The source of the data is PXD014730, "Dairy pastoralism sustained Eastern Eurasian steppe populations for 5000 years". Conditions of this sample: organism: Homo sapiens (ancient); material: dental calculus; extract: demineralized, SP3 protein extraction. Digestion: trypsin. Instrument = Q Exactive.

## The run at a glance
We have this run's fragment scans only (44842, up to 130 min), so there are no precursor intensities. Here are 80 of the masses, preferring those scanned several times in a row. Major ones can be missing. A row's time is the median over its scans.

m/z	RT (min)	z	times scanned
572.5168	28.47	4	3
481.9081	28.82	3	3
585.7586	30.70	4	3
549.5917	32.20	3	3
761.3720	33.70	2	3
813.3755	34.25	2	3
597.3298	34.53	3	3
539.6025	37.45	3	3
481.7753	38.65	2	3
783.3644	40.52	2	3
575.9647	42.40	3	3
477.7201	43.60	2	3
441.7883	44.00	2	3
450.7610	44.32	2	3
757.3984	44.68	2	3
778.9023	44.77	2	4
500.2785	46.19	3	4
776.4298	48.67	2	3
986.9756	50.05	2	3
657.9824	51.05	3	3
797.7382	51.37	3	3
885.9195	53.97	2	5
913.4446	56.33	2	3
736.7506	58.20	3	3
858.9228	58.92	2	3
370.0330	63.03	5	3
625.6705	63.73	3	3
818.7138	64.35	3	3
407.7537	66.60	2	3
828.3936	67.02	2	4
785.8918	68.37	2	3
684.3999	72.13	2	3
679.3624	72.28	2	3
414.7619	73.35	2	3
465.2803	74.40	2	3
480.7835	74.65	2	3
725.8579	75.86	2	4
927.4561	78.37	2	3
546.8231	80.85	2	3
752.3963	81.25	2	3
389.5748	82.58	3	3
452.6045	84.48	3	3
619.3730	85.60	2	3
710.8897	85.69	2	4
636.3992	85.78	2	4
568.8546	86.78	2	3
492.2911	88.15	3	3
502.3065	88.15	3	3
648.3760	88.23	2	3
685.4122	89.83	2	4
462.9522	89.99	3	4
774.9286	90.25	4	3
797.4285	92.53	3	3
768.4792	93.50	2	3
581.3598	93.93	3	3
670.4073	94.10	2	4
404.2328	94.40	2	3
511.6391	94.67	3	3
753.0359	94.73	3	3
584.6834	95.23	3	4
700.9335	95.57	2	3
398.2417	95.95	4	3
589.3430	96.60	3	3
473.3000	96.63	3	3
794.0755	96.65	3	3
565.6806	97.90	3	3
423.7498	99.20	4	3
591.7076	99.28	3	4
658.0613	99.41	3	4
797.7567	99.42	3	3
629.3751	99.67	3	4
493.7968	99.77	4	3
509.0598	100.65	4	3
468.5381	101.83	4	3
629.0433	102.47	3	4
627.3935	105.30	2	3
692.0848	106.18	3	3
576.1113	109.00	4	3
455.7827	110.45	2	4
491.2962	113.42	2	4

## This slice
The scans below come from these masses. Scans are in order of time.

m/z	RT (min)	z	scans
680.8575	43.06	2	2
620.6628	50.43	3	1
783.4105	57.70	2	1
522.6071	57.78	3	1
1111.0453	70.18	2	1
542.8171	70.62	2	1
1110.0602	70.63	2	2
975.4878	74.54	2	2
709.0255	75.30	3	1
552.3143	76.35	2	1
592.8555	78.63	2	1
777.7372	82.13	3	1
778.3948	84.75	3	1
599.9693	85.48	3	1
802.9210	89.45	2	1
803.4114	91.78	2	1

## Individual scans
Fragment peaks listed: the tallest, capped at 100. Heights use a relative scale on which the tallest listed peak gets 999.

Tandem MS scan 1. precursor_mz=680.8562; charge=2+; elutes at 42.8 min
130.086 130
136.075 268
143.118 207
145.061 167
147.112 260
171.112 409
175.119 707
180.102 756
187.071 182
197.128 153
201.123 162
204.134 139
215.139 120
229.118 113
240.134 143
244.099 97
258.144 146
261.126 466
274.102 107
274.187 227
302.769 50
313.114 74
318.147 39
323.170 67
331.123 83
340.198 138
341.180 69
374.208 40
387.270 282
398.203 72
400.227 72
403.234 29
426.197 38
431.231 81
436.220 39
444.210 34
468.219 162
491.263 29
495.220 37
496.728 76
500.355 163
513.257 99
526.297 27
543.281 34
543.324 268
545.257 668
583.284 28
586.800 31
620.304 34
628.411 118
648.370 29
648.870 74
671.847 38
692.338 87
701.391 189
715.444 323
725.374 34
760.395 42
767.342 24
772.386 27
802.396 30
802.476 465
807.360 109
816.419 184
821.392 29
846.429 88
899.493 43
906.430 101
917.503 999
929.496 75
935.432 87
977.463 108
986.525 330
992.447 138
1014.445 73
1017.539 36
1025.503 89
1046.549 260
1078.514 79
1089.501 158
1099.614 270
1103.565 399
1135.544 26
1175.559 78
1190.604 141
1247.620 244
Sequence: LGSGEDSSQIIVR
Confidence: 99%
Peak assignments: 917.503 (y8), 175.119 (y1), 802.476 (y7), 171.112 (b2), 1103.565 (y10), 715.444 (y6), 387.270 (y3), 1046.549 (y9), 1247.620 (y12), 274.187 (y2), 143.118 (a2), 187.071 (int GE), 145.061 (int GS), 500.355 (y4), 258.144 (b3), 240.134 (b3-H2O), 1190.604 (y11), 628.411 (y5), 274.102 (int SGE), 331.123 (int GSGE), 899.493 (y8-H2O), 426.197 (b5-H2O), 671.847 (prec-H2O^2), 543.281 (y10-H2O^2), 444.210 (b5), 586.800 (y11-H2O^2)

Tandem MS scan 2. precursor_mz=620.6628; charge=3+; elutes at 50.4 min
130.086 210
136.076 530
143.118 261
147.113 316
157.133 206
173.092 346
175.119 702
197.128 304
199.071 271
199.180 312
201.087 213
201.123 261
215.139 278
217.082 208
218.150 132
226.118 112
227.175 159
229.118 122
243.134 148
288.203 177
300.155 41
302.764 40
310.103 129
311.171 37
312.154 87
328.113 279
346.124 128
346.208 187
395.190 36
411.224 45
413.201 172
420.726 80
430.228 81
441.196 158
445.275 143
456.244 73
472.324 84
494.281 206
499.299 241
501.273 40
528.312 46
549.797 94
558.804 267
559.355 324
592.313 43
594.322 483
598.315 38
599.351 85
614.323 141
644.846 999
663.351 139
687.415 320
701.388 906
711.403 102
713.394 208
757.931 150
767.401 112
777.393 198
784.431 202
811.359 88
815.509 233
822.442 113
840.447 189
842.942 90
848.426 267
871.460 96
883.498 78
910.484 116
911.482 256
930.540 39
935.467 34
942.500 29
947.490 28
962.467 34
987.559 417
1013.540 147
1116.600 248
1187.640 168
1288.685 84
Sequence: Q(+0.98)SQ(+0.98)ILTAEGDKQSAILR
Confidence: 99%
Peak assignments: 644.846 (y12^2), 701.388 (y13^2), 175.119 (y1), 594.322 (y11^2), 987.559 (y9), 173.092 (int TA), 559.355 (y5), 687.415 (y6), 199.180 (int IL-CO), 197.128 (int LT-H2O), 328.113 (b3-H2O), 215.139 (int LT), 199.071 (b2-H2O), 558.804 (y10^2), 1116.600 (y10), 815.509 (y7), 201.087 (int AE), 217.082 (b2), 494.281 (y9^2), 288.203 (y2), 1187.640 (y11), 227.175 (int IL), 441.196 (b4-H2O), 757.931 (y14^2), 243.134 (int Q(+0.98)I), 346.124 (b3), 549.797 (y10-H2O^2), 1288.685 (y12), 472.324 (y4), 930.540 (y8)

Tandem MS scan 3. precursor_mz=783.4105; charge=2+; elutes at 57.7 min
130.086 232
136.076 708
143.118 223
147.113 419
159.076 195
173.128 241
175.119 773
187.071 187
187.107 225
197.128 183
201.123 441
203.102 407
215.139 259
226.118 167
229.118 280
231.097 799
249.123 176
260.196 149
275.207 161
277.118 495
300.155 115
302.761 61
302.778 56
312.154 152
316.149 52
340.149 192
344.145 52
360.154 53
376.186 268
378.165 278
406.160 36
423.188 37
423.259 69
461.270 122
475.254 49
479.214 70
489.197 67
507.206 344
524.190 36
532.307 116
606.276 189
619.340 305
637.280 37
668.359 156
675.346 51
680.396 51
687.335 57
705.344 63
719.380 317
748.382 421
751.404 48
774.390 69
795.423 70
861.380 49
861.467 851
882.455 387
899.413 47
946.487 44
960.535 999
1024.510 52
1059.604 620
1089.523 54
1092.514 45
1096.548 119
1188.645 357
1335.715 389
Sequence: TEFEVVLESAGEKK
Confidence: 99%
Peak assignments: 960.535 (y9), 861.467 (y8), 231.097 (b2), 1059.604 (y10), 277.118 (int EF), 201.123 (int EV-CO), 748.382 (y7), 147.113 (y1), 203.102 (a2), 1335.715 (y12), 1188.645 (y11), 507.206 (b4), 619.340 (y6), 229.118 (int EV), 378.165 (b3), 376.186 (int FEV), 130.086 (y1-NH3), 159.076 (int SA), 606.276 (b5), 187.071 (int GE), 249.123 (int EF-CO), 275.207 (y2), 668.359 (y12^2), 461.270 (y4), 532.307 (y5), 479.214 (a4), 489.197 (b4-H2O), 705.344 (b6), 687.335 (b6-H2O), 360.154 (b3-H2O), 475.254 (int FEVV), 406.160 (int EFE)

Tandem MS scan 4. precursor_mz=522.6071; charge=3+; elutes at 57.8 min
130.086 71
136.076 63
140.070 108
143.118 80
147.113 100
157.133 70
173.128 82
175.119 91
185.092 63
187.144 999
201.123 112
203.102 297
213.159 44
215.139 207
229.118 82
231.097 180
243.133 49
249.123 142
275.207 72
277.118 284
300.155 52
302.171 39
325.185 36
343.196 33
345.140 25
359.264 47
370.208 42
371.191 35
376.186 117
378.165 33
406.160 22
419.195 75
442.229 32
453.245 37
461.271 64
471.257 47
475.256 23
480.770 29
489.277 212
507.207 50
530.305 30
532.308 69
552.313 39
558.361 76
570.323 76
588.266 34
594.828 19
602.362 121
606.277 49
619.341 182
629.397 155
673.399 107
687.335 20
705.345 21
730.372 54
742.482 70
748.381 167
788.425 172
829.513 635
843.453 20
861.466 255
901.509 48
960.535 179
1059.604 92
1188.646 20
The same neutral mass as scan 3, in a different charge state and at about the same time. Recurring here: that scan's y4, y5, y6, y7, y8, y9, y10 and y11.
Sequence: TEFEVVLESAGEKK
Confidence: 99%
Peak assignments: 203.102 (a2), 861.466 (y8), 619.341 (y6), 231.097 (b2), 960.535 (y9), 748.381 (y7), 376.186 (int FEV), 147.113 (y1), 1059.604 (y10), 275.207 (y2), 130.086 (y1-NH3), 532.308 (y5), 461.271 (y4), 730.372 (y7-H2O), 507.207 (b4), 606.277 (b5), 588.266 (b5-H2O), 378.165 (b3), 530.305 (y10^2), 480.770 (y9^2), 345.140 (int ESAG), 475.256 (int FEVV), 406.160 (int EFE), 705.345 (b6), 1188.646 (y11), 687.335 (b6-H2O), 843.453 (y8-H2O), 594.828 (y11^2)

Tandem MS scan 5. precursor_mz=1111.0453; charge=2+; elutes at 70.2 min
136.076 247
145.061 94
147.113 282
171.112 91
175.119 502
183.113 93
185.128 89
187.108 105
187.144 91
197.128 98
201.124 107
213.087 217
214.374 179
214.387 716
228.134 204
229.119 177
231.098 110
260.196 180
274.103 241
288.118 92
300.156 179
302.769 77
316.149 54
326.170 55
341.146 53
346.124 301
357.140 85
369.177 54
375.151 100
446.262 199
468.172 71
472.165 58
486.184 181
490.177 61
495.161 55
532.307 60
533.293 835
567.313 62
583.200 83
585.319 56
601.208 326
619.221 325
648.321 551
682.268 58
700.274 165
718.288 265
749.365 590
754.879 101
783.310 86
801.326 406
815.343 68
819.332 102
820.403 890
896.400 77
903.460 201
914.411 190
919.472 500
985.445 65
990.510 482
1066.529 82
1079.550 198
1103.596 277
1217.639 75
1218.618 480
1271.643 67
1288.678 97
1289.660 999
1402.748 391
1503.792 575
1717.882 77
Sequence: SGETEDVTIADLAVATN(+0.98)SGQ(+0.98)IK
Confidence: 99%
Peak assignments: 1289.660 (y13), 820.403 (y8), 533.293 (y5), 749.365 (y7), 1503.792 (y15), 648.321 (y6), 919.472 (y9), 990.510 (y10), 1218.618 (y12), 801.326 (b8-H2O), 1402.748 (y14), 601.208 (b6-H2O), 619.221 (b6), 346.124 (int TED), 147.113 (y1), 1103.596 (y11), 718.288 (b7), 274.103 (b3), 213.087 (int ET-H2O), 446.262 (y4), 914.411 (b9-H2O), 486.184 (b5-H2O), 260.196 (y2), 300.156 (int IAD), 229.119 (int DL), 700.274 (b7-H2O), 231.098 (int ET), 201.124 (int VT), 819.332 (b8), 375.151 (b4), 145.061 (b2), 183.113 (int VT-H2O), 288.118 (int GET), 171.112 (int AV), 185.128 (int IA), 357.140 (b4-H2O), 1717.882 (y17), 1271.643 (y13-H2O), 985.445 (b10-H2O), 316.149 (int DVT)

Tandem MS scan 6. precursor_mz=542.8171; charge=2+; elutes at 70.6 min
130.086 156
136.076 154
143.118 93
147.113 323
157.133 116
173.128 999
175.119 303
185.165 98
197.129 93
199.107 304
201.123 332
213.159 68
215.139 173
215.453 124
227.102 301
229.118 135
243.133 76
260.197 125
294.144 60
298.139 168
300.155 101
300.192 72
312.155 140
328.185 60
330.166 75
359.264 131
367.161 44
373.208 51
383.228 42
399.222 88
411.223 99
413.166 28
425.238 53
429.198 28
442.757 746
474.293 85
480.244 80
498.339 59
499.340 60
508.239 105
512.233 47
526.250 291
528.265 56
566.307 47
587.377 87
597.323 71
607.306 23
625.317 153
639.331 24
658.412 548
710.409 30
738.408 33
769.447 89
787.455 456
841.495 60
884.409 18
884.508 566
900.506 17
Sequence: SLPEALDVLK
Confidence: 99%
Peak assignments: 173.128 (a2), 442.757 (y8^2), 884.508 (y8), 658.412 (y6), 787.455 (y7), 201.123 (b2), 147.113 (y1), 199.107 (int PE-CO), 227.102 (int PE), 526.250 (int PEALD), 298.139 (int PEA), 130.086 (y1-NH3), 625.317 (int PEALDV), 229.118 (int LD), 359.264 (y3), 260.197 (y2), 300.155 (int ALD), 411.223 (int LPEA), 185.165 (int VL-CO), 769.447 (y7-H2O), 399.222 (int ALDV), 587.377 (y5), 474.293 (y4), 480.244 (b5-H2O), 213.159 (int VL), 328.185 (int LDV), 429.198 (int EALD)

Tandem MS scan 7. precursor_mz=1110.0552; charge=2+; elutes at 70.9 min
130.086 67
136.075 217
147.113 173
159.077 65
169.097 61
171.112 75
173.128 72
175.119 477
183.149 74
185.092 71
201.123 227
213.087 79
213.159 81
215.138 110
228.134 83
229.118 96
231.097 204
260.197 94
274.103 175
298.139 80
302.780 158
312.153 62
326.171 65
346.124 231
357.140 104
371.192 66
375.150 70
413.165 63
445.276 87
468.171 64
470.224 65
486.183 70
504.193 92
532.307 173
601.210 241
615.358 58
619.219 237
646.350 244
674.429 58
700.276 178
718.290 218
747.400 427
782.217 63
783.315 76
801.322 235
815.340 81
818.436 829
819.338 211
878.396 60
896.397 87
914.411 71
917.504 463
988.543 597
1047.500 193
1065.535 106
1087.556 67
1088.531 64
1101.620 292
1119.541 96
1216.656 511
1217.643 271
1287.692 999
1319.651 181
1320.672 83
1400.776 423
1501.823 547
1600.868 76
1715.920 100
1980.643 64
Compared with scan 5, the neutral mass is about 1.98 Da lighter. Shared peaks include that scan's b3, b4, b6, b7, b8, y1 and y2. Shifted by that mass: scan 5's y6 to 646.350, y7 to 747.400, y8 to 818.436, y9 to 917.504, y10 to 988.543.
Sequence: SGETEDVTIADLAVATNSGQIK
Confidence: 99%
Peak assignments: 1287.692 (y13), 818.436 (y8), 988.543 (y10), 1501.823 (y15), 1216.656 (y12), 917.504 (y9), 747.400 (y7), 1400.776 (y14), 1101.620 (y11), 646.350 (y6), 601.210 (b6-H2O), 619.219 (b6), 801.322 (b8-H2O), 346.124 (int TED), 201.123 (int VT), 718.290 (b7), 819.338 (b8), 231.097 (int ET), 700.276 (b7-H2O), 274.103 (b3), 532.307 (y5), 147.113 (y1), 215.138 (int TI), 357.140 (b4-H2O), 1715.920 (y17), 229.118 (int DL), 260.197 (y2), 504.193 (b5), 445.276 (y4), 213.087 (int ET-H2O), 171.112 (int AV), 173.128 (int VT-CO), 914.411 (b9-H2O), 486.183 (b5-H2O), 375.150 (b4), 130.086 (y1-NH3), 371.192 (int ADLA)

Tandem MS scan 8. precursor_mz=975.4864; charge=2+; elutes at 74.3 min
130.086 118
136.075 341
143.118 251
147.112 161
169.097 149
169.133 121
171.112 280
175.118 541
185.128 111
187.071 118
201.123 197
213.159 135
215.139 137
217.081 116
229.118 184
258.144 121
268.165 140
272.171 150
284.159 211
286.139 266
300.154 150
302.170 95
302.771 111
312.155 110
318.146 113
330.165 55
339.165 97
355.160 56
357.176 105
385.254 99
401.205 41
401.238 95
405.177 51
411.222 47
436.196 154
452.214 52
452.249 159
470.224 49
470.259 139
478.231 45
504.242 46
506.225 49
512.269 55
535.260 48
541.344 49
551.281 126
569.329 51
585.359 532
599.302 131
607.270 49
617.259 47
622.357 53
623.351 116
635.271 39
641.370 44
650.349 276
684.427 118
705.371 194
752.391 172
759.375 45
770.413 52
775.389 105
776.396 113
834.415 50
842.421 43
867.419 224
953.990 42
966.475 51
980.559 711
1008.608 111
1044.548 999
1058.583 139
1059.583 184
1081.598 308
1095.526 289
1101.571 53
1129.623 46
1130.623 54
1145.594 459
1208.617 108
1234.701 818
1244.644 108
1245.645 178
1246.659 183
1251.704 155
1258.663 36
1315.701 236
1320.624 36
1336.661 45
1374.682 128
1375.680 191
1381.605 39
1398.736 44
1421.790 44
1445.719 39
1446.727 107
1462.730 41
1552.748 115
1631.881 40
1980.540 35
Sequence: AVETSM(+15.99)GLTPLEGLVM(+15.99)GGR
Confidence: 99%
Peak assignments: 1044.548 (y10), 175.118 (y1), 1145.594 (y11), 1081.598 (y11-CH4SO), 171.112 (b2), 143.118 (a2), 1315.701 (y13), 705.371 (y7), 1251.704 (y13-CH4SO), 436.196 (y4), 300.154 (b3), 318.146 (int M(+15.99)GL), 312.155 (int VET-H2O), 775.389 (y15^2), 330.165 (int VET), 770.413 (y8-CH4SO), 405.177 (int SM(+15.99)GL), 966.475 (prec-H2O^2), 834.415 (y8), 470.224 (b5-H2O), 607.270 (a6), 535.260 (y5), 617.259 (b6-H2O), 641.370 (y7-CH4SO), 1398.736 (y14-CH4SO), 842.421 (b9-CH4SO), 401.205 (b4), 1462.730 (y14), 635.271 (b6), 1445.719 (y14-NH3), 1258.663 (y12)

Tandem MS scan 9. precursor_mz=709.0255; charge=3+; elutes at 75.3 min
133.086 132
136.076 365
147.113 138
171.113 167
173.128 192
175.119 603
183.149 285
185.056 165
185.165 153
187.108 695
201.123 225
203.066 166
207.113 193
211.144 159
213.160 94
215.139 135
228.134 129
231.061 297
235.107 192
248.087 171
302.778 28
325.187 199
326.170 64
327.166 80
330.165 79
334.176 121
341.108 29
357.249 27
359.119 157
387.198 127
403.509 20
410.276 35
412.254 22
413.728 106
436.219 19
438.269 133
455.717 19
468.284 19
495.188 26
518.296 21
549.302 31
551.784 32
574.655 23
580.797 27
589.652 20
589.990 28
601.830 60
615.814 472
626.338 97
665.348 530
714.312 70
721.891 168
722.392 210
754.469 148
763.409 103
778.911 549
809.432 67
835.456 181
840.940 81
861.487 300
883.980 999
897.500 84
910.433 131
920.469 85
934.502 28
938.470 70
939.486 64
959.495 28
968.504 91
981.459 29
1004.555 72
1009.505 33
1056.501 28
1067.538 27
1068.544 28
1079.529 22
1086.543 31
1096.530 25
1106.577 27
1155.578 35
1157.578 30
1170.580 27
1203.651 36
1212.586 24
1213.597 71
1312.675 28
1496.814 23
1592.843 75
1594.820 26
Sequence: DDQPINLVGAFESPVRPDR
Confidence: 99%
Peak assignments: 883.980 (y16^2), 175.119 (y1), 778.911 (y14^2), 665.348 (y12^2), 615.814 (y11^2), 231.061 (b2), 183.149 (int PI-CO), 722.392 (y6-NH3), 325.187 (int PIN), 835.456 (y15^2), 721.891 (y13^2), 203.066 (a2), 211.144 (int PI), 359.119 (b3), 185.165 (int LV-CO), 438.269 (int PINL), 228.134 (int IN), 387.198 (y3), 413.728 (y7^2), 213.160 (int LV), 1213.597 (y11-NH3), 938.470 (y8-NH3), 809.432 (y7-NH3), 1155.578 (y10-H2O), 551.784 (y9^2), 341.108 (b3-H2O), 589.990 (y16^3 13C), 1170.580 (b11), 589.652 (y16^3)

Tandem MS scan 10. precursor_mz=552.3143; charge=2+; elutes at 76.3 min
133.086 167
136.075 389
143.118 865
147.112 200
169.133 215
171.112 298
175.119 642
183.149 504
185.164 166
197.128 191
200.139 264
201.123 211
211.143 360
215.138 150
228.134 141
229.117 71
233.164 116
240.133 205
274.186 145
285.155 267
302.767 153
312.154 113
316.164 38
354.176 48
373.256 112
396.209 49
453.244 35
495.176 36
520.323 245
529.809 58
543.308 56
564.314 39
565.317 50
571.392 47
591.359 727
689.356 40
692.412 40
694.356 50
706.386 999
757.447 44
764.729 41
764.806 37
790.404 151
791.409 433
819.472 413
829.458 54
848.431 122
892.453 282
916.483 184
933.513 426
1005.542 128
Sequence: GLNLDAFVVR
Confidence: 99%
Peak assignments: 706.386 (y6), 143.118 (a2), 591.359 (y5), 175.119 (y1), 933.513 (y8), 819.472 (y7), 171.112 (b2), 285.155 (b3), 200.139 (int LN-CO), 520.323 (y4), 201.123 (int LD-CO), 916.483 (y8-NH3), 274.186 (y2), 228.134 (int LN), 373.256 (y3), 229.117 (int LD), 543.308 (prec-H2O^2), 689.356 (y6-NH3)

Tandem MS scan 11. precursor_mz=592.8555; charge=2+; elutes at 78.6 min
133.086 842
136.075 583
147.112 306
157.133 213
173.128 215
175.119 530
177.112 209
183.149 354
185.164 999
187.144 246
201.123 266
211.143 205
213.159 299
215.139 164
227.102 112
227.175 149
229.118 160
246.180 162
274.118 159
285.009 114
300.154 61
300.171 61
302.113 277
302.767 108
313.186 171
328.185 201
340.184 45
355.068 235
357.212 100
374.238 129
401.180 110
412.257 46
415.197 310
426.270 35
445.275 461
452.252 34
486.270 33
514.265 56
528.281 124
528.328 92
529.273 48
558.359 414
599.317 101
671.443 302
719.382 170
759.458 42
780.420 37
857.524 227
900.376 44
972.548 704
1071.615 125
Sequence: IVDWLIAQVK
Confidence: 99%
Peak assignments: 185.164 (a2), 972.548 (y8), 445.275 (y4), 558.359 (y5), 415.197 (int DWL), 147.112 (y1), 671.443 (y6), 213.159 (b2), 302.113 (int DW), 857.524 (y7), 328.185 (b3), 313.186 (int IAQ), 246.180 (y2), 274.118 (int DW-CO), 227.175 (int LI), 374.238 (y3), 1071.615 (y9), 528.281 (int DWLI), 401.180 (int VDW), 357.212 (y3-NH3), 300.171 (int WL), 514.265 (b4), 412.257 (int IAQV), 426.270 (int LIAQ), 486.270 (a4)

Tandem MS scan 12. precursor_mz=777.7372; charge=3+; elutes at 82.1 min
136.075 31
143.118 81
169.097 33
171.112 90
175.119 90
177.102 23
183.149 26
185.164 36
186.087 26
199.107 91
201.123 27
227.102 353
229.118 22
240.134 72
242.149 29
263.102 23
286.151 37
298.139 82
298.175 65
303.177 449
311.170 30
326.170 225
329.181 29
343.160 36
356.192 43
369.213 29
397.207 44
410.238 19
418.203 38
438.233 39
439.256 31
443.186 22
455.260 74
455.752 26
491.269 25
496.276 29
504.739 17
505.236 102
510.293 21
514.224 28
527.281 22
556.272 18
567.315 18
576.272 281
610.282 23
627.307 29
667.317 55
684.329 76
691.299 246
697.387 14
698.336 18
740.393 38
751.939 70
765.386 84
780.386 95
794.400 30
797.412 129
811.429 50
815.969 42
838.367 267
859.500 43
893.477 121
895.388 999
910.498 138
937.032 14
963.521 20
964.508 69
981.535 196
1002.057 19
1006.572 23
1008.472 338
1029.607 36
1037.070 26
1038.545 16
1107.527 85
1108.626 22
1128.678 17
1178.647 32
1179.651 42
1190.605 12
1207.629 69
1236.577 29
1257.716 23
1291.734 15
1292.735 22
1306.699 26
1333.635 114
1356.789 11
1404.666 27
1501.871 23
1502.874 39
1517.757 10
Sequence: AVANVNETIAPEIIGYDAADQR isolated at M+1
Confidence: 85%
Peak assignments: 895.388 (y8), 303.177 (y2), 1008.472 (y9), 838.367 (y7), 171.112 (b2), 175.119 (y1), 298.139 (int APE), 143.118 (a2), 455.260 (b5), 356.192 (b4), 438.233 (b5-NH3), 418.203 (y3), 286.151 (y2-NH3), 343.160 (int VNE), 136.075 (Y immonium), 242.149 (b3), 510.293 (int PEIIG), 504.739 (y9^2)

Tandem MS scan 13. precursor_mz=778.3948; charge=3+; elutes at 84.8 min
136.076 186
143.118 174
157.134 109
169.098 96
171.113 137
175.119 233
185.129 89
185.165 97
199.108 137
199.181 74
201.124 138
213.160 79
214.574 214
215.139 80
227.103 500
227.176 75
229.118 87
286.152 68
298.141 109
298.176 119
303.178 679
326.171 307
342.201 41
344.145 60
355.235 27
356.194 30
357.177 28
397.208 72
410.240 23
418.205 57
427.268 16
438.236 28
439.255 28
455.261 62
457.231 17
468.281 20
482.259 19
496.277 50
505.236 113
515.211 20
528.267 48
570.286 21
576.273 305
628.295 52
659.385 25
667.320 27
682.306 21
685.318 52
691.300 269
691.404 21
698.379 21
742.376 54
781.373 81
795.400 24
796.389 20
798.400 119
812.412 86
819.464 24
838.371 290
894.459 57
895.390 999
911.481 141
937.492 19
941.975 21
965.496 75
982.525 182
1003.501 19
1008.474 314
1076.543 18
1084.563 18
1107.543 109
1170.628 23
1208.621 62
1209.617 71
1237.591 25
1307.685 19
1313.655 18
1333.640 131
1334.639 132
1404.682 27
Sequence: AVANVNETIAPEIIGYDAADQR isolated at M+3
Confidence: 90%
Peak assignments: 895.390 (y8), 303.178 (y2), 227.103 (int PE), 1008.474 (y9), 838.371 (y7), 175.119 (y1), 136.076 (Y immonium), 143.118 (a2), 199.108 (int PE-CO), 171.113 (b2), 298.141 (int APE), 157.134 (int IA-CO), 169.098 (int AP), 185.129 (int IA), 215.139 (int TI), 227.176 (int II), 199.181 (int II-CO), 1209.617 (b12), 286.152 (y2-NH3), 455.261 (b5), 418.205 (y3), 356.194 (b4), 438.236 (b5-NH3), 427.268 (a5)

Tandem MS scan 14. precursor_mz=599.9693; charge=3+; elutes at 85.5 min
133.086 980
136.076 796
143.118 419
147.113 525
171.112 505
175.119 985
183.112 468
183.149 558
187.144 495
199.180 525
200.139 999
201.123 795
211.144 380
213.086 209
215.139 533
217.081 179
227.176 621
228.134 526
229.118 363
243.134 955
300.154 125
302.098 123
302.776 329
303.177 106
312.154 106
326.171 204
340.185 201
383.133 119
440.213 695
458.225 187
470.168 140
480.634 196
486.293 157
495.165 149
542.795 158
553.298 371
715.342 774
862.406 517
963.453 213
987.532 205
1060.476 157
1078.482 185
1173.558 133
Sequence: no confident match

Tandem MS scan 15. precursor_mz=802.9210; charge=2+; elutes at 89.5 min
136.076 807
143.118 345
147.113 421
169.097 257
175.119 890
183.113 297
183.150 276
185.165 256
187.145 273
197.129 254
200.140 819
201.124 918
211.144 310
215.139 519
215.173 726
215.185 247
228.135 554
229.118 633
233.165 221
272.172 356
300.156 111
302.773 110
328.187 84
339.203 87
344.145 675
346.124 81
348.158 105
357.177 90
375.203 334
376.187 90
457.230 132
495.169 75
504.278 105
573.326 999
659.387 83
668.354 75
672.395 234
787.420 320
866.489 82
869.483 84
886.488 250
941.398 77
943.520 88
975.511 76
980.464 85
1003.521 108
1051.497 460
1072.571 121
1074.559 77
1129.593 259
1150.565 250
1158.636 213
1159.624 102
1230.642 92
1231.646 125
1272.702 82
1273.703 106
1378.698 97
Sequence: NLFTGWVDVPLSEK
Confidence: 99%
Peak assignments: 573.326 (y5), 200.140 (a2), 228.135 (b2), 147.113 (y1), 375.203 (b3), 787.420 (y7), 1129.593 (y10), 886.488 (y8), 672.395 (y6), 1231.646 (y11 13C), 1072.571 (y9), 1230.642 (y11)

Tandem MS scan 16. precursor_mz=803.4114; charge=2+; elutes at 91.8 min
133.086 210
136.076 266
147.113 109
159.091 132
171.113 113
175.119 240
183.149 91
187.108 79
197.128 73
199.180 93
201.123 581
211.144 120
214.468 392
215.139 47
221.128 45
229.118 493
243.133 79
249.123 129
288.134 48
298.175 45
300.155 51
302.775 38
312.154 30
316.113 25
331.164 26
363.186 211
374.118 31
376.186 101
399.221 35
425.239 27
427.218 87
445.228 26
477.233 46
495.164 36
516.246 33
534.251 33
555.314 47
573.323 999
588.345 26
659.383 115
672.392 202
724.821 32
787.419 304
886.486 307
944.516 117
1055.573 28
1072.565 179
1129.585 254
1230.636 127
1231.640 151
Compared with scan 15, the neutral mass is about 0.98 Da heavier. Shared peaks include scan 15's y1, y5, y6, y7, y8, y9, y10 and y11. Shifted by that mass: scan 15's b2 to 229.118, b3 to 376.186.
Sequence: N(+0.98)LFTGWVDVPLSEK
Confidence: 98%
Peak assignments: 573.323 (y5), 201.123 (a2), 229.118 (b2), 886.486 (y8), 787.419 (y7), 1129.585 (y10), 363.186 (y3), 672.392 (y6), 1072.565 (y9), 1231.640 (y11 13C), 159.091 (W immonium), 249.123 (int FT), 1230.636 (y11), 211.144 (int PL), 147.113 (y1), 376.186 (b3), 183.149 (int PL-CO), 427.218 (int PLSE), 197.128 (int VP), 555.314 (y5-H2O), 477.233 (b4), 221.128 (int FT-CO), 298.175 (int PLS), 516.246 (b5-H2O), 534.251 (b5), 312.154 (int DVP), 425.239 (int DVPL)

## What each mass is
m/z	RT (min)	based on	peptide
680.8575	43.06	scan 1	LGSGEDSSQIIVR
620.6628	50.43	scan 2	Q(+0.98)SQ(+0.98)ILTAEGDKQSAILR
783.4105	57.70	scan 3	TEFEVVLESAGEKK
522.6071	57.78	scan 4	TEFEVVLESAGEKK
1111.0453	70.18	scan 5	SGETEDVTIADLAVATN(+0.98)SGQ(+0.98)IK
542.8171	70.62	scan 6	SLPEALDVLK
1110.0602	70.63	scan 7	SGETEDVTIADLAVATNSGQIK
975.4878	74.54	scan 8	AVETSM(+15.99)GLTPLEGLVM(+15.99)GGR
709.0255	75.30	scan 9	DDQPINLVGAFESPVRPDR
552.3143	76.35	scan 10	GLNLDAFVVR
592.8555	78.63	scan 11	IVDWLIAQVK
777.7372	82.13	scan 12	AVANVNETIAPEIIGYDAADQR isolated at M+1
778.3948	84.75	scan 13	AVANVNETIAPEIIGYDAADQR isolated at M+3
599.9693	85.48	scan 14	not assigned
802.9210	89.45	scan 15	NLFTGWVDVPLSEK
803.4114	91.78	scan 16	N(+0.98)LFTGWVDVPLSEK